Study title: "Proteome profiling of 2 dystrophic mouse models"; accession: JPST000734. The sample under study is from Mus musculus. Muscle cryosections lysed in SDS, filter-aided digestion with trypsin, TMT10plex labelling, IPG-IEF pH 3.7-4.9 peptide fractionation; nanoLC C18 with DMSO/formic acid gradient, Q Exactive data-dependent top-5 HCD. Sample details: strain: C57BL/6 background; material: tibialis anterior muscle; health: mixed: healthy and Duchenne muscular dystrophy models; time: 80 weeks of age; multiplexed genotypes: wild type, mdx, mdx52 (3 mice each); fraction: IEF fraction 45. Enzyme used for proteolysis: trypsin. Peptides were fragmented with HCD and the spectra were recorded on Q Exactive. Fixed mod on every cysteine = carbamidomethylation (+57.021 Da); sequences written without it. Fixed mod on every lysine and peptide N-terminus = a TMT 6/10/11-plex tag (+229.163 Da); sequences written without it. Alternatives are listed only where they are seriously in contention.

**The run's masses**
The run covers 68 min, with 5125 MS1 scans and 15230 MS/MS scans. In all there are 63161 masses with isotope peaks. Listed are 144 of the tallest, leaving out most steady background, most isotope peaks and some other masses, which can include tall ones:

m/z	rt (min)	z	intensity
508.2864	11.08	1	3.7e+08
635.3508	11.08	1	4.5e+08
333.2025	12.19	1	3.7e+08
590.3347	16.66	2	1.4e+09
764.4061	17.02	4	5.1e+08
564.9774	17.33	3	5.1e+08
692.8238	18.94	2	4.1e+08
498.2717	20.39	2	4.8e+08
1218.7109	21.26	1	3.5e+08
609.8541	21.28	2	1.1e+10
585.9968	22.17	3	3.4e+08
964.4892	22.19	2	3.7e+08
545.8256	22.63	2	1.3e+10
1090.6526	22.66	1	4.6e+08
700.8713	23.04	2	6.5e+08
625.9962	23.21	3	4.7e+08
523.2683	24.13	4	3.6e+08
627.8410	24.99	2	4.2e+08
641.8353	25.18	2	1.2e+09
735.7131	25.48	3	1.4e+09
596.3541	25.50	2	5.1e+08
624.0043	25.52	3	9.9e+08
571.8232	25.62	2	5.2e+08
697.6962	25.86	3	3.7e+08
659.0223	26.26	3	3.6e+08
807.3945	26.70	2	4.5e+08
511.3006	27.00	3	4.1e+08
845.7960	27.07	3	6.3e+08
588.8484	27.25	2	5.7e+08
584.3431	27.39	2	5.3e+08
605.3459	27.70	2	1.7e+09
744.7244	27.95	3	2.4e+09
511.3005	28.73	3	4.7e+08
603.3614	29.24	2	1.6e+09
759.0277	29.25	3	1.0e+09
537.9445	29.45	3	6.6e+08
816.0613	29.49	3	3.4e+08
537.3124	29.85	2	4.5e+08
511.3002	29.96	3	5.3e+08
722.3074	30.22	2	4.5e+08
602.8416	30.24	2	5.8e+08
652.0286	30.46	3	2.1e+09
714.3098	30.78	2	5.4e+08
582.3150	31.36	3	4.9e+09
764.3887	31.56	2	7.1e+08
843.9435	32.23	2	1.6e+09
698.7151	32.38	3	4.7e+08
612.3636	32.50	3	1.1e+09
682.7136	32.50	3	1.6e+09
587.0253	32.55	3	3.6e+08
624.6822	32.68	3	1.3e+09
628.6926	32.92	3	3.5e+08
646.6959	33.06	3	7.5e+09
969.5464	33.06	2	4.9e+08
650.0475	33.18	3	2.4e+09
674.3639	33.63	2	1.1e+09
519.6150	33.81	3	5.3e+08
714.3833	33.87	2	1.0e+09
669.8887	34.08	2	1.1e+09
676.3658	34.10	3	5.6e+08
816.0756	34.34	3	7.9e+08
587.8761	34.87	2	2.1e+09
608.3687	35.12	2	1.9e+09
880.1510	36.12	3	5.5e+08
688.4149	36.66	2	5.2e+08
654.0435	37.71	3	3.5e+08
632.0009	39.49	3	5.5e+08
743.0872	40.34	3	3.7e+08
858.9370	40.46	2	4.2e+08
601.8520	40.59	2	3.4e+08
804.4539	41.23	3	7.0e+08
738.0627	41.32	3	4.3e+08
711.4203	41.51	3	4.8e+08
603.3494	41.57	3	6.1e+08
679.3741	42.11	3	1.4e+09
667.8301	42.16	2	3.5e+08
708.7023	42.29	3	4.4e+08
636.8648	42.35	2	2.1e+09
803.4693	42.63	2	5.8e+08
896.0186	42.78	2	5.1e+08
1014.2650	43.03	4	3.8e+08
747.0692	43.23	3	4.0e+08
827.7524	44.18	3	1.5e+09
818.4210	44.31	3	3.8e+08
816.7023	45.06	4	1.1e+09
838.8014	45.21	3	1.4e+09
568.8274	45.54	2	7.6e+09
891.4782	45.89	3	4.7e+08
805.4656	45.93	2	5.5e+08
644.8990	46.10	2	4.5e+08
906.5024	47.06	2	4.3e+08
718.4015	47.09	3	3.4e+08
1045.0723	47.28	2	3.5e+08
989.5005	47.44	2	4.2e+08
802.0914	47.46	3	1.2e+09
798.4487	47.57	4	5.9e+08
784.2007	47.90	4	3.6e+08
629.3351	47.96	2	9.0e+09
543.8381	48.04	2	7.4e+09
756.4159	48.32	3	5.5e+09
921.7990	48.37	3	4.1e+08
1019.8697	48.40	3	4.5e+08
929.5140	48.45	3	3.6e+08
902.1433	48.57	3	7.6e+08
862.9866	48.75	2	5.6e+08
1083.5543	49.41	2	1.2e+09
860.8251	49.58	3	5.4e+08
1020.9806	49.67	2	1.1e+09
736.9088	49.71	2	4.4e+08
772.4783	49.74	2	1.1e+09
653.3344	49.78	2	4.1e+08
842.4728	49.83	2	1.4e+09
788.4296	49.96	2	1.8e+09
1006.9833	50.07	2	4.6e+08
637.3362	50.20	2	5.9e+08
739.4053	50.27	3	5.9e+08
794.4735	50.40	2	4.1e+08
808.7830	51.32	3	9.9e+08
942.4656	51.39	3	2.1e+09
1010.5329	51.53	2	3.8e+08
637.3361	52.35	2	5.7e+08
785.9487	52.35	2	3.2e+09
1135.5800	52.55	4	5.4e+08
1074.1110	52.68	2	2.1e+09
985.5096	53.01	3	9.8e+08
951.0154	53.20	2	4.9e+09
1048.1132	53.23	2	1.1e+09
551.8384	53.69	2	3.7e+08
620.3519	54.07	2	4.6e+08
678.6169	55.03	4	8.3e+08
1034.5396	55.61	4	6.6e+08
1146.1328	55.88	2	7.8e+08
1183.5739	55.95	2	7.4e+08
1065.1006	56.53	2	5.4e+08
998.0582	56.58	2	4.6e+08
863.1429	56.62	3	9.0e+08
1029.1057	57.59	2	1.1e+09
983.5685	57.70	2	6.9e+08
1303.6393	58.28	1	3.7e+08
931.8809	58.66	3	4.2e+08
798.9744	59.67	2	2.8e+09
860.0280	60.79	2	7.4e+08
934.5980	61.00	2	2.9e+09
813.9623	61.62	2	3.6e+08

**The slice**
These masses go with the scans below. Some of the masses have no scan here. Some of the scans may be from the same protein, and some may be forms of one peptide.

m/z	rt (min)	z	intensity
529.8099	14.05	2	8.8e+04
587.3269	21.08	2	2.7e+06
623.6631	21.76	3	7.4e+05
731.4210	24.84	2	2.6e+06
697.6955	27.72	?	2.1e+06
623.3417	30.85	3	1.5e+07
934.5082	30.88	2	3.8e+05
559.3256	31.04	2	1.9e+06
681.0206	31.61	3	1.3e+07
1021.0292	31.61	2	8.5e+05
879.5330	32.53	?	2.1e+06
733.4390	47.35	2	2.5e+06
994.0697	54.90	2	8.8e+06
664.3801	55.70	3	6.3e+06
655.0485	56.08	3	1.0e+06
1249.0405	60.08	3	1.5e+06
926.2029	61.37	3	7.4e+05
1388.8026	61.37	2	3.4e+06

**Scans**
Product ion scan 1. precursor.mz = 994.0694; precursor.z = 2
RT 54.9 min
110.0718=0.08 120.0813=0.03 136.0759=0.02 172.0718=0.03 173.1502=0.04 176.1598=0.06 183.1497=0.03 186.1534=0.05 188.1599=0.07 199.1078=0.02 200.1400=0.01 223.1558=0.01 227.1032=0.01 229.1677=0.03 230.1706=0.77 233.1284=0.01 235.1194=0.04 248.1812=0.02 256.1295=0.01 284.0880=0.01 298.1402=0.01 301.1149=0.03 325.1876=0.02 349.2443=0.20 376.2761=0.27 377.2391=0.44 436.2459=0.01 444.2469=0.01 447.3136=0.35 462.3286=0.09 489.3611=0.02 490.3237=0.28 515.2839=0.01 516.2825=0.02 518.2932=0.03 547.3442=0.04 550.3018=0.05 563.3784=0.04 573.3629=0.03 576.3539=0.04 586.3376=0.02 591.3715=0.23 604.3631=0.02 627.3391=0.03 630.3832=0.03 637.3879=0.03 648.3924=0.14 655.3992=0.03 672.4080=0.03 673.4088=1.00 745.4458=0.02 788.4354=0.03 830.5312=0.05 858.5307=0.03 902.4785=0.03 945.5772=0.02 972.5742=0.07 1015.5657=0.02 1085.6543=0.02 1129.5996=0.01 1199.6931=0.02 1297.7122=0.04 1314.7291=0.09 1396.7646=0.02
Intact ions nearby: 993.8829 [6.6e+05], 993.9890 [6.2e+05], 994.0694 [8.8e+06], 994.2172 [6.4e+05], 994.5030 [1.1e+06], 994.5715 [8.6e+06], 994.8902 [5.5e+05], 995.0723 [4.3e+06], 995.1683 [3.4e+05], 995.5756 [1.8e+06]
Candidate sequences:
1. FLTGPLNLNDPEAK (secure)
Protein: Vacuolar fusion protein CCZ1 homolog (Ccz1, Q8C1Y8)
Explained peaks:
110.0718=0.08[unassigned] 120.0813=0.03[Imm-F] 136.0759=0.02[unassigned] 172.0718=0.03[unassigned] 173.1502=0.04[unassigned] 176.1598=0.06[unassigned] 183.1497=0.03[unassigned] 186.1534=0.05[unassigned] 188.1599=0.07[unassigned] 199.1078=0.02[int(PE-CO)] 200.1400=0.01[unassigned] 223.1558=0.01[unassigned] 227.1032=0.01[int(PE)] 229.1677=0.03[unassigned] 230.1706=0.77[intact tag] 233.1284=0.01[unassigned] 235.1194=0.04[unassigned] 248.1812=0.02[unassigned] 256.1295=0.01[int(TGP)] 284.0880=0.01[unassigned] 298.1402=0.01[int(PEA)] 301.1149=0.03[unassigned] 325.1876=0.02[int(PLN)] 349.2443=0.20[a(1)] 376.2761=0.27[y(1)] 377.2391=0.44[b(1)] 436.2459=0.01[unassigned] 444.2469=0.01[unassigned] 447.3136=0.35[y(2)] 462.3286=0.09[a(2)] 489.3611=0.02[unassigned] 490.3237=0.28[b(2)] 515.2839=0.01[unassigned] 516.2825=0.02[unassigned] 518.2932=0.03[unassigned] 547.3442=0.04[unassigned] 550.3018=0.05[unassigned] 563.3784=0.04[a(3)] 573.3629=0.03[b(3)-H2O] 576.3539=0.04[y(3)] 586.3376=0.02[unassigned] 591.3715=0.23[b(3)] 604.3631=0.02[unassigned] 627.3391=0.03[unassigned] 630.3832=0.03[b(4)-H2O] 637.3879=0.03[unassigned] 648.3924=0.14[b(4)] 655.3992=0.03[y(4)-H2O] 672.4080=0.03[unassigned] 673.4088=1.00[y(4)] 745.4458=0.02[b(5)] 788.4354=0.03[y(5)] 830.5312=0.05[a(6)] 858.5307=0.03[b(6)] 902.4785=0.03[y(6)] 945.5772=0.02[unassigned] 972.5742=0.07[b(7)] 1015.5657=0.02[y(7)] 1085.6543=0.02[b(8)] 1129.5996=0.01[y(8)] 1199.6931=0.02[b(9)] 1297.7122=0.04[unassigned] 1314.7291=0.09[b(10)] 1396.7646=0.02[y(11)]

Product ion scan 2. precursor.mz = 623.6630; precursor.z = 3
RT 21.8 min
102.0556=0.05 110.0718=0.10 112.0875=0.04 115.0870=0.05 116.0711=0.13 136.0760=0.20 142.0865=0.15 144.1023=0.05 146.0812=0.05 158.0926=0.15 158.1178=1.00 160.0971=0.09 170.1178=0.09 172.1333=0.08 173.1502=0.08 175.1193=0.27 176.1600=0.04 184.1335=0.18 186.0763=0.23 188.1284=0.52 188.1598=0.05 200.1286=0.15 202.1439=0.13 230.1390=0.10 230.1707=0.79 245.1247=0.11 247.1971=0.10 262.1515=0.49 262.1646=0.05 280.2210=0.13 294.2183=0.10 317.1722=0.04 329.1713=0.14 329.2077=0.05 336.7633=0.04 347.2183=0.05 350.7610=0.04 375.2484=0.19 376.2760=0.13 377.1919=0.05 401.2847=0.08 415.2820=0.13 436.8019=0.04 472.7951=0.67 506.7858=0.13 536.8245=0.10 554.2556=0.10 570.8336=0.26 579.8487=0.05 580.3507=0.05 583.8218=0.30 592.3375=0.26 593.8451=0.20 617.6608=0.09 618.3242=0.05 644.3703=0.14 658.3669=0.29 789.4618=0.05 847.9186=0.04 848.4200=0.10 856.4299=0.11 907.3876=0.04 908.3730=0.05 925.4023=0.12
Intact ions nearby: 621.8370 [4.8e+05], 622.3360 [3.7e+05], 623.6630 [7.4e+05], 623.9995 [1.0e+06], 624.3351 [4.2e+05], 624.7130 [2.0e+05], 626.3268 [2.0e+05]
Candidate sequences:
1. KLEDQNEYESR (secure)
Protein: Oxysterol-binding protein-related protein 9 (Osbpl9, A2A8Z1)
Explained peaks:
102.0556=0.05[Imm-E] 110.0718=0.10[unassigned] 112.0875=0.04[Imm-R-NH3] 115.0870=0.05[unassigned] 116.0711=0.13[unassigned] 136.0760=0.20[Imm-Y] 142.0865=0.15[unassigned] 144.1023=0.05[unassigned] 146.0812=0.05[unassigned] 158.0926=0.15[y(1)-NH3] 158.1178=1.00[unassigned] 160.0971=0.09[unassigned] 170.1178=0.09[unassigned] 172.1333=0.08[unassigned] 173.1502=0.08[unassigned] 175.1193=0.27[y(1)] 176.1600=0.04[unassigned] 184.1335=0.18[unassigned] 186.0763=0.23[unassigned] 188.1284=0.52[unassigned] 188.1598=0.05[unassigned] 200.1286=0.15[unassigned] 202.1439=0.13[unassigned] 230.1390=0.10[unassigned] 230.1707=0.79[intact tag] 245.1247=0.11[y(2)-NH3] 247.1971=0.10[unassigned] 262.1515=0.49[y(2)] 262.1646=0.05[unassigned] 280.2210=0.13[unassigned] 294.2183=0.10[b(1)²⁺] 317.1722=0.04[unassigned] 329.1713=0.14[unassigned] 329.2077=0.05[unassigned] 336.7633=0.04[unassigned] 347.2183=0.05[unassigned] 350.7610=0.04[b(2)²⁺] 375.2484=0.19[unassigned] 376.2760=0.13[unassigned] 377.1919=0.05[unassigned] 401.2847=0.08[unassigned] 415.2820=0.13[b(3)²⁺] 436.8019=0.04[unassigned] 472.7951=0.67[b(4)²⁺] 506.7858=0.13[unassigned] 536.8245=0.10[b(5)²⁺] 554.2556=0.10[y(4)] 570.8336=0.26[unassigned] 579.8487=0.05[unassigned] 580.3507=0.05[unassigned] 583.8218=0.30[unassigned] 592.3375=0.26[unassigned] 593.8451=0.20[b(6)²⁺] 617.6608=0.09[precursor-H2O³⁺] 618.3242=0.05[unassigned] 644.3703=0.14[unassigned] 658.3669=0.29[b(7)²⁺] 789.4618=0.05[unassigned] 847.9186=0.04[unassigned] 848.4200=0.10[unassigned] 856.4299=0.11[unassigned] 907.3876=0.04[y(7)-H2O] 908.3730=0.05[y(7)-NH3] 925.4023=0.12[y(7)]

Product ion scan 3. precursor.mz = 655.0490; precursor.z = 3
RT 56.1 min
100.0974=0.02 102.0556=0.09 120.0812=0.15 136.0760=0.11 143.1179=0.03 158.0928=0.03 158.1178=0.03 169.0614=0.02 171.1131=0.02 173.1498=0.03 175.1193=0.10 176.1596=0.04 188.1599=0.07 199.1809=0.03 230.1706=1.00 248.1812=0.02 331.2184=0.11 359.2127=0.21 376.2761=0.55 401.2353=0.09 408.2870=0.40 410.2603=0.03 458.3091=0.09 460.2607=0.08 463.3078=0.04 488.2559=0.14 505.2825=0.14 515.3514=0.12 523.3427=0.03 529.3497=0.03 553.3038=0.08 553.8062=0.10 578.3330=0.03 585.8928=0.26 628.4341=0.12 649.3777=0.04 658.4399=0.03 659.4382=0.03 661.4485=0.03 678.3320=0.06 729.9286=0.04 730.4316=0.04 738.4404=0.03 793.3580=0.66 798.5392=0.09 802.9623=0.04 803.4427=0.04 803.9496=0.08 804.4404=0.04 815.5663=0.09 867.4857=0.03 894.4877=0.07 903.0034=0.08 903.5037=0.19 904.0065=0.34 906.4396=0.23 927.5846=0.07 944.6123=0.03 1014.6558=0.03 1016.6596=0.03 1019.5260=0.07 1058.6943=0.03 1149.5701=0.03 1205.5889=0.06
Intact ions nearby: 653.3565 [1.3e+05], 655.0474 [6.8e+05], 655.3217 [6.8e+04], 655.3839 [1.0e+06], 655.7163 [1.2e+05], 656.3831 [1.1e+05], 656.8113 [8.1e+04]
Candidate sequences:
1. EEW(+3.99)DIIEGLIRK (probable)
Protein: 2,4-dienoyl-CoA reductase [(3E)-enoyl-CoA-producing], mitochondrial (Decr1, Q9CQ62)
Explained peaks:
100.0974=0.02[unassigned] 102.0556=0.09[Imm-E] 120.0812=0.15[unassigned] 136.0760=0.11[unassigned] 143.1179=0.03[int(GL-CO)] 158.0928=0.03[unassigned] 158.1178=0.03[unassigned] 169.0614=0.02[unassigned] 171.1131=0.02[int(GL)] 173.1498=0.03[unassigned] 175.1193=0.10[unassigned] 176.1596=0.04[unassigned] 188.1599=0.07[unassigned] 199.1809=0.03[unassigned] 230.1706=1.00[intact tag] 248.1812=0.02[unassigned] 331.2184=0.11[a(1)] 359.2127=0.21[b(1)] 376.2761=0.55[y(1)] 401.2353=0.09[unassigned] 408.2870=0.40[y(5)²⁺] 410.2603=0.03[unassigned] 458.3091=0.09[unassigned] 460.2607=0.08[a(2)] 463.3078=0.04[unassigned] 488.2559=0.14[b(2)] 505.2825=0.14[unassigned] 515.3514=0.12[y(2)-NH3] 523.3427=0.03[unassigned] 529.3497=0.03[y(7)²⁺] 553.3038=0.08[unassigned] 553.8062=0.10[unassigned] 578.3330=0.03[unassigned] 585.8928=0.26[y(8)²⁺] 628.4341=0.12[y(3)-NH3] 649.3777=0.04[precursor-NH3³⁺] 658.4399=0.03[unassigned] 659.4382=0.03[unassigned] 661.4485=0.03[unassigned] 678.3320=0.06[b(3)] 729.9286=0.04[y(10)-NH3²⁺] 730.4316=0.04[y(10)-NH3²⁺ isotope] 738.4404=0.03[y(10)²⁺] 793.3580=0.66[b(4)] 798.5392=0.09[y(5)-NH3] 802.9623=0.04[y(11)²⁺] 803.4427=0.04[unassigned] 803.9496=0.08[unassigned] 804.4404=0.04[unassigned] 815.5663=0.09[y(5)] 867.4857=0.03[unassigned] 894.4877=0.07[unassigned] 903.0034=0.08[unassigned] 903.5037=0.19[unassigned] 904.0065=0.34[unassigned] 906.4396=0.23[b(5)] 927.5846=0.07[y(6)-NH3] 944.6123=0.03[y(6)] 1014.6558=0.03[unassigned] 1016.6596=0.03[unassigned] 1019.5260=0.07[b(6)] 1058.6943=0.03[unassigned] 1149.5701=0.03[unassigned] 1205.5889=0.06[b(8)]

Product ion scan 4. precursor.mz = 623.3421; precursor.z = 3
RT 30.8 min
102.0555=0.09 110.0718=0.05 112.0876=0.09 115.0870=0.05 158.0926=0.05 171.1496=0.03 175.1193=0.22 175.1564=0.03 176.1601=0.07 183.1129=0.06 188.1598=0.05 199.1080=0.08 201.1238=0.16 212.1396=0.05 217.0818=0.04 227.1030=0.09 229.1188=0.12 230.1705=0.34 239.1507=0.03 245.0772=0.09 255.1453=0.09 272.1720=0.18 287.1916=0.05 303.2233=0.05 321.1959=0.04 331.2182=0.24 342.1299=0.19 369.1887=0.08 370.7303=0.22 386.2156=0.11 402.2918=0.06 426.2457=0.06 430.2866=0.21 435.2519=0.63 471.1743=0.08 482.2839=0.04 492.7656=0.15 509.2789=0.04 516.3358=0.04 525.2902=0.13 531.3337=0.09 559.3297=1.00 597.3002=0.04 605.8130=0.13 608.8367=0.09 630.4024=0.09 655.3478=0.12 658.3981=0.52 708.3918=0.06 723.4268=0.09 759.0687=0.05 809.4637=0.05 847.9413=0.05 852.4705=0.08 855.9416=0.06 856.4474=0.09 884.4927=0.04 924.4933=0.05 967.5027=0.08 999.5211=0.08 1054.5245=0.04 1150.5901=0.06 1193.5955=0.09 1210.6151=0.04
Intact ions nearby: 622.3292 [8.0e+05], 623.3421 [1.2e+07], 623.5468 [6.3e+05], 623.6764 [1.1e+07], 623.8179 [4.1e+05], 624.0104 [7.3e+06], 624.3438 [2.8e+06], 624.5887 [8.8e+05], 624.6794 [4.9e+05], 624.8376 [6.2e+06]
Candidate sequences:
1. TVEVPEDEVVRNPR (secure)
Protein: Protein LYRIC (Mtdh, Q80WJ7)
Explained peaks:
102.0555=0.09[Imm-E] 110.0718=0.05[unassigned] 112.0876=0.09[Imm-R-NH3] 115.0870=0.05[unassigned] 158.0926=0.05[y(1)-NH3] 171.1496=0.03[unassigned] 175.1193=0.22[y(1)] 175.1564=0.03[unassigned] 176.1601=0.07[unassigned] 183.1129=0.06[unassigned] 188.1598=0.05[unassigned] 199.1080=0.08[int(PE-CO)] 201.1238=0.16[int(VE-CO)] 212.1396=0.05[unassigned] 217.0818=0.04[int(ED-CO)] 227.1030=0.09[int(PE)] 229.1188=0.12[int(VE)] 230.1705=0.34[intact tag] 239.1507=0.03[unassigned] 245.0772=0.09[int(ED)] 255.1453=0.09[y(2)-NH3] 272.1720=0.18[y(2)] 287.1916=0.05[unassigned] 303.2233=0.05[a(1)] 321.1959=0.04[y(5)²⁺] 331.2182=0.24[b(1)] 342.1299=0.19[int(PED)] 369.1887=0.08[y(3)-NH3] 370.7303=0.22[y(6)²⁺] 386.2156=0.11[y(3)] 402.2918=0.06[a(2)] 426.2457=0.06[y(7)-H2O²⁺] 430.2866=0.21[b(2)] 435.2519=0.63[y(7)²⁺] 471.1743=0.08[int(PEDE)] 482.2839=0.04[unassigned] 492.7656=0.15[y(8)²⁺] 509.2789=0.04[unassigned] 516.3358=0.04[unassigned] 525.2902=0.13[y(4)-NH3] 531.3337=0.09[a(3)] 559.3297=1.00[b(3)] 597.3002=0.04[y(10)-NH3²⁺] 605.8130=0.13[y(10)²⁺] 608.8367=0.09[unassigned] 630.4024=0.09[a(4)] 655.3478=0.12[y(11)²⁺] 658.3981=0.52[b(4)] 708.3918=0.06[unassigned] 723.4268=0.09[y(6)-NH3] 759.0687=0.05[unassigned] 809.4637=0.05[unassigned] 847.9413=0.05[unassigned] 852.4705=0.08[y(7)-NH3] 855.9416=0.06[unassigned] 856.4474=0.09[unassigned] 884.4927=0.04[b(6)] 924.4933=0.05[unassigned] 967.5027=0.08[y(8)-NH3] 999.5211=0.08[b(7)] 1054.5245=0.04[unassigned] 1150.5901=0.06[unassigned] 1193.5955=0.09[y(10)-NH3] 1210.6151=0.04[y(10)]

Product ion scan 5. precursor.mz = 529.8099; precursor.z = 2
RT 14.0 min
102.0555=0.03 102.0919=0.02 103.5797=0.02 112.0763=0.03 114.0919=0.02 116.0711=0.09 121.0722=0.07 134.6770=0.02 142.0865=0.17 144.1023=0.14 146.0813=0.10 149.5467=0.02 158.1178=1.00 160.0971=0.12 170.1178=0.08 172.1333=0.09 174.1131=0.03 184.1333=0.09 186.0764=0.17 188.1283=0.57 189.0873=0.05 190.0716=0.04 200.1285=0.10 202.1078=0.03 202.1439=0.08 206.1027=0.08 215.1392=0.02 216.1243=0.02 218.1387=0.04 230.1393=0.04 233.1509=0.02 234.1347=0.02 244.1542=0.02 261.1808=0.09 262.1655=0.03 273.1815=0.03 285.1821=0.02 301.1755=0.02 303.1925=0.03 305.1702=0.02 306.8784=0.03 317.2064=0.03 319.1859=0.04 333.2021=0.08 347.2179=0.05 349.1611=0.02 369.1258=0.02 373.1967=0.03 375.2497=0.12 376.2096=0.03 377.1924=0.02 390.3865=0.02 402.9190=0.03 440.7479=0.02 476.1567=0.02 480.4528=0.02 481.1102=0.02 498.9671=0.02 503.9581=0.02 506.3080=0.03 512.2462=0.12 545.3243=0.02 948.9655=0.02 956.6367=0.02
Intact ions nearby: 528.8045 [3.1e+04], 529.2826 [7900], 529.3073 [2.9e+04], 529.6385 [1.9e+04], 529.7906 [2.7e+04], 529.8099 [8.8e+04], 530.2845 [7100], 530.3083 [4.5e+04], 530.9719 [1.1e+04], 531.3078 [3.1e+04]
Candidate sequences: no reliable match

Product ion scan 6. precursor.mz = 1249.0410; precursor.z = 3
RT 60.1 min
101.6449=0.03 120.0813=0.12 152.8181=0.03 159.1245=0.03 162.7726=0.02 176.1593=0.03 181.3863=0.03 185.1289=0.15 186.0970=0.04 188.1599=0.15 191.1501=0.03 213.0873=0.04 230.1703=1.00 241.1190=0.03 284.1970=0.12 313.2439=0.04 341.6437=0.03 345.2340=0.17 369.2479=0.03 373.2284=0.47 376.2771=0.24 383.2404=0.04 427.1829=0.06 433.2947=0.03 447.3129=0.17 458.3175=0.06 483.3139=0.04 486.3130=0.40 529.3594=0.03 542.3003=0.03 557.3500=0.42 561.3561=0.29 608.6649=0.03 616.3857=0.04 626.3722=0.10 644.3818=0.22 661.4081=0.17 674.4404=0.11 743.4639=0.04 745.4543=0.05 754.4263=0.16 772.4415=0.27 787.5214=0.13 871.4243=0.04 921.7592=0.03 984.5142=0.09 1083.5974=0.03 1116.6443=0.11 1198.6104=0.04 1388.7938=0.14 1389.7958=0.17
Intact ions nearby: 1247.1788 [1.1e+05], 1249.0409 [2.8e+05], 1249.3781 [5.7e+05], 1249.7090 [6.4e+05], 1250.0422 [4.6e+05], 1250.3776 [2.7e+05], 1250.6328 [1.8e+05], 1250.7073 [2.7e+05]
Candidate sequences:
1. E(+14.02)LASQPDVDGFLVGGASLKPE(+14.02)FVDIINAK (favoured)
2. E(+14.02)LASQPDVDGFLVGGASLKPEFVD(+14.02)IINAK (outside chance)
Protein: Triosephosphate isomerase (Tpi1, P17751)
Explained peaks, assuming the first:
101.6449=0.03[unassigned] 120.0813=0.12[Imm-F] 152.8181=0.03[unassigned] 159.1245=0.03[unassigned] 162.7726=0.02[unassigned] 176.1593=0.03[unassigned] 181.3863=0.03[unassigned] 185.1289=0.15[int(LA)] 186.0970=0.04[unassigned] 188.1599=0.15[unassigned] 191.1501=0.03[unassigned] 213.0873=0.04[int(PD)] 230.1703=1.00[intact tag] 241.1190=0.03[int(PE(+14.02))] 284.1970=0.12[unassigned] 313.2439=0.04[unassigned] 341.6437=0.03[unassigned] 345.2340=0.17[a(1)] 369.2479=0.03[unassigned] 373.2284=0.47[b(1)] 376.2771=0.24[y(1)] 383.2404=0.04[unassigned] 427.1829=0.06[int(PDVD)] 433.2947=0.03[unassigned] 447.3129=0.17[y(2)] 458.3175=0.06[a(2)] 483.3139=0.04[unassigned] 486.3130=0.40[b(2)] 529.3594=0.03[a(3)] 542.3003=0.03[unassigned] 557.3500=0.42[b(3)] 561.3561=0.29[y(3)] 608.6649=0.03[unassigned] 616.3857=0.04[a(4)] 626.3722=0.10[b(4)-H2O] 644.3818=0.22[b(4)] 661.4081=0.17[unassigned] 674.4404=0.11[y(4)] 743.4639=0.04[unassigned] 745.4543=0.05[unassigned] 754.4263=0.16[b(5)-H2O] 772.4415=0.27[b(5)] 787.5214=0.13[y(5)] 871.4243=0.04[unassigned] 921.7592=0.03[unassigned] 984.5142=0.09[b(7)] 1083.5974=0.03[b(8)] 1116.6443=0.11[unassigned] 1198.6104=0.04[b(9)] 1388.7938=0.14[y(10)] 1389.7958=0.17[y(10) isotope]

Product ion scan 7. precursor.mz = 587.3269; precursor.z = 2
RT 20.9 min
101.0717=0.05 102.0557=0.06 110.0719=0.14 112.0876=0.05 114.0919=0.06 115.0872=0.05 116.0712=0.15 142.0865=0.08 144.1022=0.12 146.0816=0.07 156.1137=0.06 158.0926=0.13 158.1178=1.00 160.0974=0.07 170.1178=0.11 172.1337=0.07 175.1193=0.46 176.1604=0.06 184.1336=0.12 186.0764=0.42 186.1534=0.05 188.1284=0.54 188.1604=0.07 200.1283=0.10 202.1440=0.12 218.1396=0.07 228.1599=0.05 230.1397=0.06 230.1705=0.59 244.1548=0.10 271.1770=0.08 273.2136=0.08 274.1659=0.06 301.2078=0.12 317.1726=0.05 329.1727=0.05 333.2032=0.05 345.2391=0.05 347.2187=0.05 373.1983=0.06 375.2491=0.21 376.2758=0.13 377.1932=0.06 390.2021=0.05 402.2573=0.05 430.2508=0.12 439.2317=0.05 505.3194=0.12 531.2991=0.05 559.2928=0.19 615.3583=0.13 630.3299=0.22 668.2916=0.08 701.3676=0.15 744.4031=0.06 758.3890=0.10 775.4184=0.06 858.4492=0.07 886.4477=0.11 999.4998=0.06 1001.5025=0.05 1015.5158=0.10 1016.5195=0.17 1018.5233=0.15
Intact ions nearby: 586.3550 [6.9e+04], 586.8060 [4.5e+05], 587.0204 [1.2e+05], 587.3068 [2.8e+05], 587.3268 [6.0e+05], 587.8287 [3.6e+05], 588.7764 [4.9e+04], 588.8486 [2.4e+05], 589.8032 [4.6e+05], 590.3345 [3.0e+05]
Candidate sequences:
1. AEEAAGQLR (secure)
Protein: Retinol dehydrogenase 14 (Rdh14, Q9ERI6)
Explained peaks:
101.0717=0.05[Imm-Q] 102.0557=0.06[Imm-E] 110.0719=0.14[unassigned] 112.0876=0.05[Imm-R-NH3] 114.0919=0.06[unassigned] 115.0872=0.05[unassigned] 116.0712=0.15[unassigned] 142.0865=0.08[unassigned] 144.1022=0.12[unassigned] 146.0816=0.07[unassigned] 156.1137=0.06[unassigned] 158.0926=0.13[y(1)-NH3] 158.1178=1.00[unassigned] 160.0974=0.07[unassigned] 170.1178=0.11[unassigned] 172.1337=0.07[unassigned] 175.1193=0.46[y(1)] 176.1604=0.06[unassigned] 184.1336=0.12[unassigned] 186.0764=0.42[unassigned] 186.1534=0.05[unassigned] 188.1284=0.54[unassigned] 188.1604=0.07[unassigned] 200.1283=0.10[unassigned] 202.1440=0.12[unassigned] 218.1396=0.07[unassigned] 228.1599=0.05[unassigned] 230.1397=0.06[unassigned] 230.1705=0.59[intact tag] 244.1548=0.10[unassigned] 271.1770=0.08[y(2)-NH3] 273.2136=0.08[a(1)] 274.1659=0.06[unassigned] 301.2078=0.12[b(1)] 317.1726=0.05[unassigned] 329.1727=0.05[unassigned] 333.2032=0.05[unassigned] 345.2391=0.05[unassigned] 347.2187=0.05[unassigned] 373.1983=0.06[unassigned] 375.2491=0.21[unassigned] 376.2758=0.13[unassigned] 377.1932=0.06[unassigned] 390.2021=0.05[unassigned] 402.2573=0.05[a(2)] 430.2508=0.12[b(2)] 439.2317=0.05[unassigned] 505.3194=0.12[unassigned] 531.2991=0.05[a(3)] 559.2928=0.19[b(3)] 615.3583=0.13[y(6)] 630.3299=0.22[b(4)] 668.2916=0.08[unassigned] 701.3676=0.15[b(5)] 744.4031=0.06[y(7)] 758.3890=0.10[b(6)] 775.4184=0.06[unassigned] 858.4492=0.07[a(7)] 886.4477=0.11[b(7)] 999.4998=0.06[unassigned] 1001.5025=0.05[unassigned] 1015.5158=0.10[unassigned] 1016.5195=0.17[unassigned] 1018.5233=0.15[unassigned]

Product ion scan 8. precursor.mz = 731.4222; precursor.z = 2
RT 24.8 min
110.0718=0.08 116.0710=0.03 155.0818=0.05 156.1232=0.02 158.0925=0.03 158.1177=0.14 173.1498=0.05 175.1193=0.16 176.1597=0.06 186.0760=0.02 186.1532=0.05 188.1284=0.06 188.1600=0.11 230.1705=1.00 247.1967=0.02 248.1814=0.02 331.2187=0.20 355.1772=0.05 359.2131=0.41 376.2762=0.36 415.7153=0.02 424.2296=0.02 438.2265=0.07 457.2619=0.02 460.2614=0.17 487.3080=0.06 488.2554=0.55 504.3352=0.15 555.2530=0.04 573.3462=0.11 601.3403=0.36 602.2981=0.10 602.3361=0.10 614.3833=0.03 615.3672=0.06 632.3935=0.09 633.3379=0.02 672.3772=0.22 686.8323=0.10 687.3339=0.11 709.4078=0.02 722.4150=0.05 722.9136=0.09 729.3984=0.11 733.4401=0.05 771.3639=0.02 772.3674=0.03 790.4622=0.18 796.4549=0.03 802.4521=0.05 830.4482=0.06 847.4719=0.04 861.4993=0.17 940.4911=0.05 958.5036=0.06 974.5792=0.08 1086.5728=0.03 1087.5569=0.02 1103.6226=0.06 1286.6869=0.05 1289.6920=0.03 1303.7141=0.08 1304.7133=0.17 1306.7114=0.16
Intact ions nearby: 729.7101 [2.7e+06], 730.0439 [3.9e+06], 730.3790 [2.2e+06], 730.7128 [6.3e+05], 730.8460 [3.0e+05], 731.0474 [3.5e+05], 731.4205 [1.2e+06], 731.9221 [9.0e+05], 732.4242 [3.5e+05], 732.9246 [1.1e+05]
Candidate sequences:
1. EELAGTQQK (secure)
Protein: Kinesin light chain 2 (Klc2, O88448)
Explained peaks:
110.0718=0.08[unassigned] 116.0710=0.03[unassigned] 155.0818=0.05[unassigned] 156.1232=0.02[unassigned] 158.0925=0.03[unassigned] 158.1177=0.14[unassigned] 173.1498=0.05[unassigned] 175.1193=0.16[unassigned] 176.1597=0.06[unassigned] 186.0760=0.02[unassigned] 186.1532=0.05[unassigned] 188.1284=0.06[unassigned] 188.1600=0.11[unassigned] 230.1705=1.00[intact tag] 247.1967=0.02[unassigned] 248.1814=0.02[unassigned] 331.2187=0.20[a(1)] 355.1772=0.05[unassigned] 359.2131=0.41[b(1)] 376.2762=0.36[y(1)] 415.7153=0.02[unassigned] 424.2296=0.02[unassigned] 438.2265=0.07[unassigned] 457.2619=0.02[unassigned] 460.2614=0.17[a(2)] 487.3080=0.06[y(2)-NH3] 488.2554=0.55[b(2)] 504.3352=0.15[y(2)] 555.2530=0.04[unassigned] 573.3462=0.11[a(3)] 601.3403=0.36[b(3)] 602.2981=0.10[unassigned] 602.3361=0.10[unassigned] 614.3833=0.03[y(3)-H2O] 615.3672=0.06[y(3)-NH3] 632.3935=0.09[y(3)] 633.3379=0.02[unassigned] 672.3772=0.22[b(4)] 686.8323=0.10[unassigned] 687.3339=0.11[unassigned] 709.4078=0.02[unassigned] 722.4150=0.05[precursor-H2O²⁺] 722.9136=0.09[precursor-NH3²⁺] 729.3984=0.11[b(5)] 733.4401=0.05[y(4)] 771.3639=0.02[unassigned] 772.3674=0.03[unassigned] 790.4622=0.18[y(5)] 796.4549=0.03[unassigned] 802.4521=0.05[a(6)] 830.4482=0.06[b(6)] 847.4719=0.04[unassigned] 861.4993=0.17[y(6)] 940.4911=0.05[b(7)-H2O] 958.5036=0.06[b(7)] 974.5792=0.08[y(7)] 1086.5728=0.03[b(8)] 1087.5569=0.02[unassigned] 1103.6226=0.06[y(8)] 1286.6869=0.05[unassigned] 1289.6920=0.03[unassigned] 1303.7141=0.08[unassigned] 1304.7133=0.17[unassigned] 1306.7114=0.16[unassigned]

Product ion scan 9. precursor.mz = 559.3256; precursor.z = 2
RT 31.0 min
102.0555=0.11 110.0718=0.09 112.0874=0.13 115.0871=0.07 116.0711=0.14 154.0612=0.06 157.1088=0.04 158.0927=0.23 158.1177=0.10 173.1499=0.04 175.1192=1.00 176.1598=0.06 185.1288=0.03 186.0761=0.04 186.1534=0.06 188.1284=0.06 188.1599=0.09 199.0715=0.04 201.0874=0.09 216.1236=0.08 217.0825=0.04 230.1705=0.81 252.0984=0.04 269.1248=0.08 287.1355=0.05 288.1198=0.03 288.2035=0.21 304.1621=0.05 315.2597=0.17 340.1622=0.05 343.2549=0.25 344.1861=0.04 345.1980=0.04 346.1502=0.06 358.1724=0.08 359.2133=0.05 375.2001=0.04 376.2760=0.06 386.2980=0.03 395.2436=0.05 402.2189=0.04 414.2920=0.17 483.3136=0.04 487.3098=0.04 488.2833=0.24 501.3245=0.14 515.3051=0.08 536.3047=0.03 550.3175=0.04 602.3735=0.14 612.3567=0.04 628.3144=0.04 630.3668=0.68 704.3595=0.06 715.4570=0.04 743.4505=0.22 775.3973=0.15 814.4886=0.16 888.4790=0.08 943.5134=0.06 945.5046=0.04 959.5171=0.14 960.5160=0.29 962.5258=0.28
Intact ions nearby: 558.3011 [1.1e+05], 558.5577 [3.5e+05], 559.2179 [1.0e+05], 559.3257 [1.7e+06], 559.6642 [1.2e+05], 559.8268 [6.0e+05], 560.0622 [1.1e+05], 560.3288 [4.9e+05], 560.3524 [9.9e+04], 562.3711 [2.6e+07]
Candidate sequences:
1. LASEIAER (secure)
Protein: Laminin subunit beta-2 (Lamb2, Q61292)
Explained peaks:
102.0555=0.11[Imm-E] 110.0718=0.09[unassigned] 112.0874=0.13[Imm-R-NH3] 115.0871=0.07[unassigned] 116.0711=0.14[unassigned] 154.0612=0.06[unassigned] 157.1088=0.04[y(1)-H2O] 158.0927=0.23[y(1)-NH3] 158.1177=0.10[unassigned] 173.1499=0.04[unassigned] 175.1192=1.00[y(1)] 176.1598=0.06[unassigned] 185.1288=0.03[int(IA)] 186.0761=0.04[unassigned] 186.1534=0.06[unassigned] 188.1284=0.06[unassigned] 188.1599=0.09[unassigned] 199.0715=0.04[int(SE-H2O)] 201.0874=0.09[int(AE)] 216.1236=0.08[unassigned] 217.0825=0.04[int(SE)] 230.1705=0.81[intact tag] 252.0984=0.04[unassigned] 269.1248=0.08[unassigned] 287.1355=0.05[y(2)-NH3] 288.1198=0.03[int(ASE)] 288.2035=0.21[unassigned] 304.1621=0.05[y(2)] 315.2597=0.17[a(1)] 340.1622=0.05[unassigned] 343.2549=0.25[b(1)] 344.1861=0.04[unassigned] 345.1980=0.04[unassigned] 346.1502=0.06[unassigned] 358.1724=0.08[y(3)-NH3] 359.2133=0.05[unassigned] 375.2001=0.04[y(3)] 376.2760=0.06[unassigned] 386.2980=0.03[a(2)] 395.2436=0.05[unassigned] 402.2189=0.04[unassigned] 414.2920=0.17[b(2)] 483.3136=0.04[b(3)-H2O] 487.3098=0.04[unassigned] 488.2833=0.24[y(4)] 501.3245=0.14[b(3)] 515.3051=0.08[unassigned] 536.3047=0.03[unassigned] 550.3175=0.04[precursor-H2O²⁺] 602.3735=0.14[a(4)] 612.3567=0.04[b(4)-H2O] 628.3144=0.04[unassigned] 630.3668=0.68[b(4)] 704.3595=0.06[y(6)] 715.4570=0.04[a(5)] 743.4505=0.22[b(5)] 775.3973=0.15[y(7)] 814.4886=0.16[b(6)] 888.4790=0.08[unassigned] 943.5134=0.06[unassigned] 945.5046=0.04[unassigned] 959.5171=0.14[unassigned] 960.5160=0.29[unassigned] 962.5258=0.28[unassigned]

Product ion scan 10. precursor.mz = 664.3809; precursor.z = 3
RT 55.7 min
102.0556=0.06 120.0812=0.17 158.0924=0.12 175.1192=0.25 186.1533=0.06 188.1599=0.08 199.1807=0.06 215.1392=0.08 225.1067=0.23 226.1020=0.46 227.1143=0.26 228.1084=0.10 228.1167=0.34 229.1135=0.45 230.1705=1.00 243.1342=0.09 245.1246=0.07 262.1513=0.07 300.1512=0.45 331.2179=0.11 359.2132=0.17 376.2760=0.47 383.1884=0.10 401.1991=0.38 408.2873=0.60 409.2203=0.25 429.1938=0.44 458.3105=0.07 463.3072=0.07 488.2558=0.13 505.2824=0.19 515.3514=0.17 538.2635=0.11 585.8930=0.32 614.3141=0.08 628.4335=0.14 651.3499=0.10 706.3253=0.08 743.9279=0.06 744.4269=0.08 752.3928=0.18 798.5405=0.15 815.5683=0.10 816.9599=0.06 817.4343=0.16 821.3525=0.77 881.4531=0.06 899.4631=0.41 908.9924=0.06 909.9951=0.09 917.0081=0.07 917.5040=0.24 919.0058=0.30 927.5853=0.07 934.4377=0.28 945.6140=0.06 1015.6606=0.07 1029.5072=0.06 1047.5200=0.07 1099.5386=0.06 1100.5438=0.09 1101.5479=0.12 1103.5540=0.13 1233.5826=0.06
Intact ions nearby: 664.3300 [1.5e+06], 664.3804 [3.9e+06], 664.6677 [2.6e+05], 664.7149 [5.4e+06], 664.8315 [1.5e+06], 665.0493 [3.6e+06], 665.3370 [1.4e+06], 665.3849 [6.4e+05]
Compared with scan 3, this peptide measures about 28.00 Da heavier. Shared peaks include that scan's b(1), b(2), y(1), y(5), y(5)²⁺ and y(8)²⁺. Shifted by that mass: that scan's b(3) to 706.3253, b(4) to 821.3525, b(5) to 934.4377, b(6) to 1047.5200, b(8) to 1233.5826.
Candidate sequences:
1. EEW(+31.99)DIIEGLIRK (probable)
Protein: 2,4-dienoyl-CoA reductase [(3E)-enoyl-CoA-producing], mitochondrial (Decr1, Q9CQ62)
Explained peaks:
102.0556=0.06[Imm-E] 120.0812=0.17[unassigned] 158.0924=0.12[unassigned] 175.1192=0.25[unassigned] 186.1533=0.06[unassigned] 188.1599=0.08[unassigned] 199.1807=0.06[unassigned] 215.1392=0.08[unassigned] 225.1067=0.23[unassigned] 226.1020=0.46[unassigned] 227.1143=0.26[unassigned] 228.1084=0.10[unassigned] 228.1167=0.34[unassigned] 229.1135=0.45[unassigned] 230.1705=1.00[intact tag] 243.1342=0.09[unassigned] 245.1246=0.07[unassigned] 262.1513=0.07[unassigned] 300.1512=0.45[unassigned] 331.2179=0.11[a(1)] 359.2132=0.17[b(1)] 376.2760=0.47[y(1)] 383.1884=0.10[unassigned] 401.1991=0.38[unassigned] 408.2873=0.60[y(5)²⁺] 409.2203=0.25[unassigned] 429.1938=0.44[unassigned] 458.3105=0.07[unassigned] 463.3072=0.07[unassigned] 488.2558=0.13[b(2)] 505.2824=0.19[unassigned] 515.3514=0.17[y(2)-NH3] 538.2635=0.11[unassigned] 585.8930=0.32[y(8)²⁺] 614.3141=0.08[unassigned] 628.4335=0.14[y(3)-NH3] 651.3499=0.10[unassigned] 706.3253=0.08[b(3)] 743.9279=0.06[y(10)-NH3²⁺] 744.4269=0.08[y(10)-NH3²⁺ isotope] 752.3928=0.18[unassigned] 798.5405=0.15[y(5)-NH3] 815.5683=0.10[y(5)] 816.9599=0.06[y(11)²⁺] 817.4343=0.16[unassigned] 821.3525=0.77[b(4)] 881.4531=0.06[unassigned] 899.4631=0.41[unassigned] 908.9924=0.06[unassigned] 909.9951=0.09[unassigned] 917.0081=0.07[unassigned] 917.5040=0.24[unassigned] 919.0058=0.30[unassigned] 927.5853=0.07[y(6)-NH3] 934.4377=0.28[b(5)] 945.6140=0.06[unassigned] 1015.6606=0.07[unassigned] 1029.5072=0.06[b(6)-H2O] 1047.5200=0.07[b(6)] 1099.5386=0.06[unassigned] 1100.5438=0.09[unassigned] 1101.5479=0.12[unassigned] 1103.5540=0.13[unassigned] 1233.5826=0.06[b(8)]

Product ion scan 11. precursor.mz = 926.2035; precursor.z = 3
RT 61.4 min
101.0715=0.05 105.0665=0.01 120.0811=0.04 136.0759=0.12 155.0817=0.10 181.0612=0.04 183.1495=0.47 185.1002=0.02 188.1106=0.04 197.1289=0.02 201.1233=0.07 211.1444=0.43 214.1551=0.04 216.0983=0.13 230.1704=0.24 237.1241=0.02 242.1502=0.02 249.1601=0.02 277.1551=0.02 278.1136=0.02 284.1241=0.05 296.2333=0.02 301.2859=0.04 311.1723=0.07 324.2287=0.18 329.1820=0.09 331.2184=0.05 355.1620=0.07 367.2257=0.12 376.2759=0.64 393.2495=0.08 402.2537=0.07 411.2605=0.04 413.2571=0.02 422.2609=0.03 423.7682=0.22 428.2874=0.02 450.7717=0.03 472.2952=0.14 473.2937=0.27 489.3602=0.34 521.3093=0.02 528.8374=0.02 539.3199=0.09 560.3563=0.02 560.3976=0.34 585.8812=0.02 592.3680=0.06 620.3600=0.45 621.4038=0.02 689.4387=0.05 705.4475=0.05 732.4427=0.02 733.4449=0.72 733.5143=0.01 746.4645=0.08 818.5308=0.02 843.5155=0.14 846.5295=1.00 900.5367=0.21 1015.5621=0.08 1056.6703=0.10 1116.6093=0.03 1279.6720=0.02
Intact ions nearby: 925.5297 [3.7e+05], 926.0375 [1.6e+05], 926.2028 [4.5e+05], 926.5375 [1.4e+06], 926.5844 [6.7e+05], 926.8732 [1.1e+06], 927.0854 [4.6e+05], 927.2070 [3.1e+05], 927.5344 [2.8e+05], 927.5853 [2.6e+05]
Candidate sequences:
1. TAAFLLPILSQIYTDGPGEALK (secure)
Protein: ATP-dependent RNA helicase DDX3Y (Ddx3y, Q62095)
Explained peaks:
101.0715=0.05[Imm-Q] 105.0665=0.01[unassigned] 120.0811=0.04[Imm-F] 136.0759=0.12[Imm-Y] 155.0817=0.10[int(GP)] 181.0612=0.04[unassigned] 183.1495=0.47[int(LP-CO)] 185.1002=0.02[unassigned] 188.1106=0.04[unassigned] 197.1289=0.02[unassigned] 201.1233=0.07[int(LS)] 211.1444=0.43[int(LP)] 214.1551=0.04[int(QI-CO)] 216.0983=0.13[int(SQ)] 230.1704=0.24[intact tag] 237.1241=0.02[unassigned] 242.1502=0.02[int(QI)] 249.1601=0.02[int(IY-CO)] 277.1551=0.02[int(IY)] 278.1136=0.02[unassigned] 284.1241=0.05[int(PGE)] 296.2333=0.02[unassigned] 301.2859=0.04[unassigned] 311.1723=0.07[int(LSQ-H2O)] 324.2287=0.18[int(LLP)] 329.1820=0.09[int(LSQ)] 331.2184=0.05[b(1)] 355.1620=0.07[int(PGEA)] 367.2257=0.12[unassigned] 376.2759=0.64[y(1)] 393.2495=0.08[unassigned] 402.2537=0.07[b(2)] 411.2605=0.04[int(PILS)] 413.2571=0.02[y(6)-H2O²⁺] 422.2609=0.03[y(6)²⁺] 423.7682=0.22[unassigned] 428.2874=0.02[unassigned] 450.7717=0.03[y(7)²⁺] 472.2952=0.14[unassigned] 473.2937=0.27[b(3)] 489.3602=0.34[y(2)] 521.3093=0.02[unassigned] 528.8374=0.02[unassigned] 539.3199=0.09[int(PILSQ)] 560.3563=0.02[unassigned] 560.3976=0.34[y(3)] 585.8812=0.02[unassigned] 592.3680=0.06[a(4)] 620.3600=0.45[b(4)] 621.4038=0.02[unassigned] 689.4387=0.05[y(4)] 705.4475=0.05[a(5)] 732.4427=0.02[unassigned] 733.4449=0.72[b(5)] 733.5143=0.01[unassigned] 746.4645=0.08[y(5)] 818.5308=0.02[a(6)] 843.5155=0.14[y(6)] 846.5295=1.00[b(6)] 900.5367=0.21[y(7)] 1015.5621=0.08[y(8)] 1056.6703=0.10[b(8)] 1116.6093=0.03[y(9)] 1279.6720=0.02[y(10)]

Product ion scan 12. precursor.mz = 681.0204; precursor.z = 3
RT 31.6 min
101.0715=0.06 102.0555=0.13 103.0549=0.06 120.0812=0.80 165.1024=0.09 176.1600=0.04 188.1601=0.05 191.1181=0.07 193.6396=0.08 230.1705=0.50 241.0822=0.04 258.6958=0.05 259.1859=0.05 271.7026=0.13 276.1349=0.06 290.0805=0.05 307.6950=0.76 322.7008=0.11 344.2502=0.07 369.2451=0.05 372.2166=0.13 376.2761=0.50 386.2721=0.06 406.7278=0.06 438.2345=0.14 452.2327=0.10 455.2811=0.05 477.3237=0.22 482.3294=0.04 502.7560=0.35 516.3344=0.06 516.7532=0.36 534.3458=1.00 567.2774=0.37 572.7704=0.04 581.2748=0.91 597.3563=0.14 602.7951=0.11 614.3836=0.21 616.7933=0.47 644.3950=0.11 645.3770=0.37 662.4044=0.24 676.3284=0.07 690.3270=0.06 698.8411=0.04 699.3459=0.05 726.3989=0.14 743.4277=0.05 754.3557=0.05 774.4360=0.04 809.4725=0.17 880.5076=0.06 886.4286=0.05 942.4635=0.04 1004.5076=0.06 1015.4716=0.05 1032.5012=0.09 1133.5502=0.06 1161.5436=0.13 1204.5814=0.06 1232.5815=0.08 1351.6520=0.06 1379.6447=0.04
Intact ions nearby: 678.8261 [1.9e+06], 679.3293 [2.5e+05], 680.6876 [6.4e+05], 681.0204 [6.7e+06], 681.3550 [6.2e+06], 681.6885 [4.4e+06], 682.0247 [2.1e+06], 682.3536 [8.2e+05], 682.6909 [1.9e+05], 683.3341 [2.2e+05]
Candidate sequences:
1. RLDECEEAFQGTK (secure)
Protein: Proteasome activator complex subunit 3 (Psme3, P61290)
Explained peaks:
101.0715=0.06[Imm-Q] 102.0555=0.13[Imm-E] 103.0549=0.06[unassigned] 120.0812=0.80[Imm-F] 165.1024=0.09[unassigned] 176.1600=0.04[unassigned] 188.1601=0.05[unassigned] 191.1181=0.07[unassigned] 193.6396=0.08[b(1)²⁺] 230.1705=0.50[intact tag] 241.0822=0.04[unassigned] 258.6958=0.05[unassigned] 259.1859=0.05[unassigned] 271.7026=0.13[unassigned] 276.1349=0.06[int(FQ)] 290.0805=0.05[int(EC)] 307.6950=0.76[b(3)²⁺] 322.7008=0.11[y(4)-H2O²⁺] 344.2502=0.07[unassigned] 369.2451=0.05[unassigned] 372.2166=0.13[b(4)²⁺] 376.2761=0.50[y(1)] 386.2721=0.06[b(1)] 406.7278=0.06[unassigned] 438.2345=0.14[unassigned] 452.2327=0.10[b(5)²⁺] 455.2811=0.05[unassigned] 477.3237=0.22[y(2)] 482.3294=0.04[b(2)-NH3] 502.7560=0.35[unassigned] 516.3344=0.06[y(3)-H2O] 516.7532=0.36[b(6)²⁺] 534.3458=1.00[y(3)] 567.2774=0.37[unassigned] 572.7704=0.04[unassigned] 581.2748=0.91[b(7)²⁺] 597.3563=0.14[b(3)-NH3] 602.7951=0.11[unassigned] 614.3836=0.21[b(3)] 616.7933=0.47[b(8)²⁺] 644.3950=0.11[y(4)-H2O] 645.3770=0.37[y(4)-NH3] 662.4044=0.24[y(4)] 676.3284=0.07[unassigned] 690.3270=0.06[b(9)²⁺] 698.8411=0.04[unassigned] 699.3459=0.05[unassigned] 726.3989=0.14[b(4)-NH3] 743.4277=0.05[b(4)] 754.3557=0.05[b(10)²⁺] 774.4360=0.04[unassigned] 809.4725=0.17[y(5)] 880.5076=0.06[y(6)] 886.4286=0.05[b(5)-NH3] 942.4635=0.04[unassigned] 1004.5076=0.06[a(6)] 1015.4716=0.05[b(6)-NH3] 1032.5012=0.09[b(6)] 1133.5502=0.06[a(7)] 1161.5436=0.13[b(7)] 1204.5814=0.06[a(8)] 1232.5815=0.08[b(8)] 1351.6520=0.06[a(9)] 1379.6447=0.04[b(9)]

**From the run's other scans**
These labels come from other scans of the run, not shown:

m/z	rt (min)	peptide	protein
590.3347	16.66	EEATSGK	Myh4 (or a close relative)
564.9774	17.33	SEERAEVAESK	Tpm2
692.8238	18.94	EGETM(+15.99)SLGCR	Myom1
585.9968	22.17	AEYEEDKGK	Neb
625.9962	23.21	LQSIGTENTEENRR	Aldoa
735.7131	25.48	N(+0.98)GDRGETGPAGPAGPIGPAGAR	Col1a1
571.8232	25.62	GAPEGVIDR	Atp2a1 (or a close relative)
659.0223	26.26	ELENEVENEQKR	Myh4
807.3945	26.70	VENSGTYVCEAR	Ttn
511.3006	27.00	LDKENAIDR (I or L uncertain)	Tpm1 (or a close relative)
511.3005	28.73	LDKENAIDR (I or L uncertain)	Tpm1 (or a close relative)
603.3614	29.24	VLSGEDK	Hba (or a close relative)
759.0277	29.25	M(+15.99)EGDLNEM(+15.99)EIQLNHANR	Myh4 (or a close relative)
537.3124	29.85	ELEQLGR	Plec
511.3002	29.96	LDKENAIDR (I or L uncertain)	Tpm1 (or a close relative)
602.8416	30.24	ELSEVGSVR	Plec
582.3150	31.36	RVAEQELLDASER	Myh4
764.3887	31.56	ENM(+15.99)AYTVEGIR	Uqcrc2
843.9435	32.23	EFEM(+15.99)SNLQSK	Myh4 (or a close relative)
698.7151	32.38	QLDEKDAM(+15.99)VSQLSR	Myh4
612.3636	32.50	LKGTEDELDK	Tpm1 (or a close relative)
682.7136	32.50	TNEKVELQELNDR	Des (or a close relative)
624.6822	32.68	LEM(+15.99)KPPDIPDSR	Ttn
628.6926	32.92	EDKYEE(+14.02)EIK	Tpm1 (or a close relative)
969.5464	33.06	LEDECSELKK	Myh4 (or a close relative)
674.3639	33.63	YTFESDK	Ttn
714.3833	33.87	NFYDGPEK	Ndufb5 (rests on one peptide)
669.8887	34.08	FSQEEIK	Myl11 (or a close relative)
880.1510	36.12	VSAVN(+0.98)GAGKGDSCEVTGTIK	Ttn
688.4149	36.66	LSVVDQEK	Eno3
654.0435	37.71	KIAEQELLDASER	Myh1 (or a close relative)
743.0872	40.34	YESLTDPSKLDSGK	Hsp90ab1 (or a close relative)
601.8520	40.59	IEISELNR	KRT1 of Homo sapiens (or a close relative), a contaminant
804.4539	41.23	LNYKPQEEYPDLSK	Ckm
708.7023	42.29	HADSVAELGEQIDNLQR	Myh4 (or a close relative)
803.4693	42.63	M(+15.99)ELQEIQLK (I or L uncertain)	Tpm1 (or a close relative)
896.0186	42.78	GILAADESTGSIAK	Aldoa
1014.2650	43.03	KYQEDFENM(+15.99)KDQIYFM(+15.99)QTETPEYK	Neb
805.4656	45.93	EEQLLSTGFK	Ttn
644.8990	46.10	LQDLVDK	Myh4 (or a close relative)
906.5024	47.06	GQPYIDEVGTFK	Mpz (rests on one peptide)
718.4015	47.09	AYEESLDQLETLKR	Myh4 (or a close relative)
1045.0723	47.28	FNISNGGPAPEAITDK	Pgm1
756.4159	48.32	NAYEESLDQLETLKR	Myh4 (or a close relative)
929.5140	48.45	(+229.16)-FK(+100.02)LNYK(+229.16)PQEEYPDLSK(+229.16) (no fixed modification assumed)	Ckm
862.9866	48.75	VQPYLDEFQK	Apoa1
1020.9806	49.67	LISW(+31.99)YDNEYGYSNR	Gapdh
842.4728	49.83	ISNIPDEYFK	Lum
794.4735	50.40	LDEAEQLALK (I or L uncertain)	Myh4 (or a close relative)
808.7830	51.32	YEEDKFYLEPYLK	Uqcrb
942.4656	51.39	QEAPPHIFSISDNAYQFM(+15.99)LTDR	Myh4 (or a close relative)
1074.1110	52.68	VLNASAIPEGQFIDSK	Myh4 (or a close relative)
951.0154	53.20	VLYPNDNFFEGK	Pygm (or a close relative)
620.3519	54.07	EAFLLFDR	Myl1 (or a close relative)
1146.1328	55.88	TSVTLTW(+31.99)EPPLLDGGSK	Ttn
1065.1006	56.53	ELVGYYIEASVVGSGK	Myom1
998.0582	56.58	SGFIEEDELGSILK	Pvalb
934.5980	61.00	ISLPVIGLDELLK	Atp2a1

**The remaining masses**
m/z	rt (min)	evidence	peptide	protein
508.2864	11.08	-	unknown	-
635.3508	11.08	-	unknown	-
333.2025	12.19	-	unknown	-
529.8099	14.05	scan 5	unknown	-
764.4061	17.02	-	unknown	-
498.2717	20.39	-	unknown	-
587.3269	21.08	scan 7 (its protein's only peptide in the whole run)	AEEAAGQLR	Rdh14 (rests on one peptide)
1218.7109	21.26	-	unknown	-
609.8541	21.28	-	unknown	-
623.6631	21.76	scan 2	KLEDQNEYESR	Osbpl9
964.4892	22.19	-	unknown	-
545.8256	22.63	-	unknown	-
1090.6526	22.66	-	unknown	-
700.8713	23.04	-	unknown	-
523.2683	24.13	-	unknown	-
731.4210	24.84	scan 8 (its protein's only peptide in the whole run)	EELAGTQQK	Klc2 (rests on one peptide)
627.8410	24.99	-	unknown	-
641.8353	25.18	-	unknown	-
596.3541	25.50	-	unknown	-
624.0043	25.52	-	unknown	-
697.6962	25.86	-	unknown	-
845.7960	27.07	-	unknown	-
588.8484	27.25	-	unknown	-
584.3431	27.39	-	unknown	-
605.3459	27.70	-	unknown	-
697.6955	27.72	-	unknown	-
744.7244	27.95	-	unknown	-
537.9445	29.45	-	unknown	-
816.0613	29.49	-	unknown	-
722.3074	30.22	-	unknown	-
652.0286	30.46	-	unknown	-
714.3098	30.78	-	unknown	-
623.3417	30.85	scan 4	TVEVPEDEVVRNPR	Mtdh
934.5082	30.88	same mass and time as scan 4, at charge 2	TVEVPEDEVVRNPR	Mtdh
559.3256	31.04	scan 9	LASEIAER	Lamb2
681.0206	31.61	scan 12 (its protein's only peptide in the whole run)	RLDECEEAFQGTK	Psme3 (rests on one peptide)
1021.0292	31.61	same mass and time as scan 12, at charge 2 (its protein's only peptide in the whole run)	RLDECEEAFQGTK	Psme3 (rests on one peptide)
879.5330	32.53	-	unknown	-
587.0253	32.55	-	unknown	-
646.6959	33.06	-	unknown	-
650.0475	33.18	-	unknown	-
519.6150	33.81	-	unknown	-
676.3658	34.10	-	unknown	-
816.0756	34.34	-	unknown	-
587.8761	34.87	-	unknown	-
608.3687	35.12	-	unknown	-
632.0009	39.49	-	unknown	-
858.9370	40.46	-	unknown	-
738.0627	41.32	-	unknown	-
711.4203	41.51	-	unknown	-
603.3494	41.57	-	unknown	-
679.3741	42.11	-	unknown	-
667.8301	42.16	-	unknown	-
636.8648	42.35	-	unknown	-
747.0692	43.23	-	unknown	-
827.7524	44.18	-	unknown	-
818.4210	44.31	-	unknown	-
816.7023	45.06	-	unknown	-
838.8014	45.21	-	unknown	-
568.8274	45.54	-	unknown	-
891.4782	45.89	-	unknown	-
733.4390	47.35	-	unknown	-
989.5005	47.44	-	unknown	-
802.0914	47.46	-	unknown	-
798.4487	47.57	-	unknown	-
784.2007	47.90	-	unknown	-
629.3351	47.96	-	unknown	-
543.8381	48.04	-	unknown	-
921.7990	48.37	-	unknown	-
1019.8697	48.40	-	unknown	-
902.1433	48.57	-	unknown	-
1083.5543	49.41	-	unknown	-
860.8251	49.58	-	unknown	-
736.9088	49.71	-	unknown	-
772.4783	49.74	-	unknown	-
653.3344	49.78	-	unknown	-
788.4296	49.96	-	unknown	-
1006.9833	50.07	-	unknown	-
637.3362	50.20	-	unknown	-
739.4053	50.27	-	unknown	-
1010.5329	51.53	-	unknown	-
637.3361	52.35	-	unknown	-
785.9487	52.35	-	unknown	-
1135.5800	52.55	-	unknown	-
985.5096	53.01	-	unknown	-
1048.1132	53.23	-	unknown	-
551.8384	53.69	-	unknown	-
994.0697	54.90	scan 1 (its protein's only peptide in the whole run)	FLTGPLNLNDPEAK	Ccz1 (rests on one peptide)
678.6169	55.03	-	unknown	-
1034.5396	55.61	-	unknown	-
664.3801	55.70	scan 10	EEW(+31.99)DIIEGLIRK	Decr1
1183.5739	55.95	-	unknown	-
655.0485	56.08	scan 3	EEW(+3.99)DIIEGLIRK	Decr1
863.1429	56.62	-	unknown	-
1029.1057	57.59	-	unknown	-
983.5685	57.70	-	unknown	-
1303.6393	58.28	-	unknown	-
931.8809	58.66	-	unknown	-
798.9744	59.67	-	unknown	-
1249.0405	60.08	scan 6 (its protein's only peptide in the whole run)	E(+14.02)LASQPDVDGFLVGGASLKPE(+14.02)FVDIINAK (site uncertain)	Tpi1 (rests on one peptide)
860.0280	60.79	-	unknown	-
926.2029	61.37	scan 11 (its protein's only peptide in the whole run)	TAAFLLPILSQIYTDGPGEALK	Ddx3y (rests on one peptide)
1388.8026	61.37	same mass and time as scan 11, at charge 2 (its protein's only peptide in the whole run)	TAAFLLPILSQIYTDGPGEALK	Ddx3y (rests on one peptide)
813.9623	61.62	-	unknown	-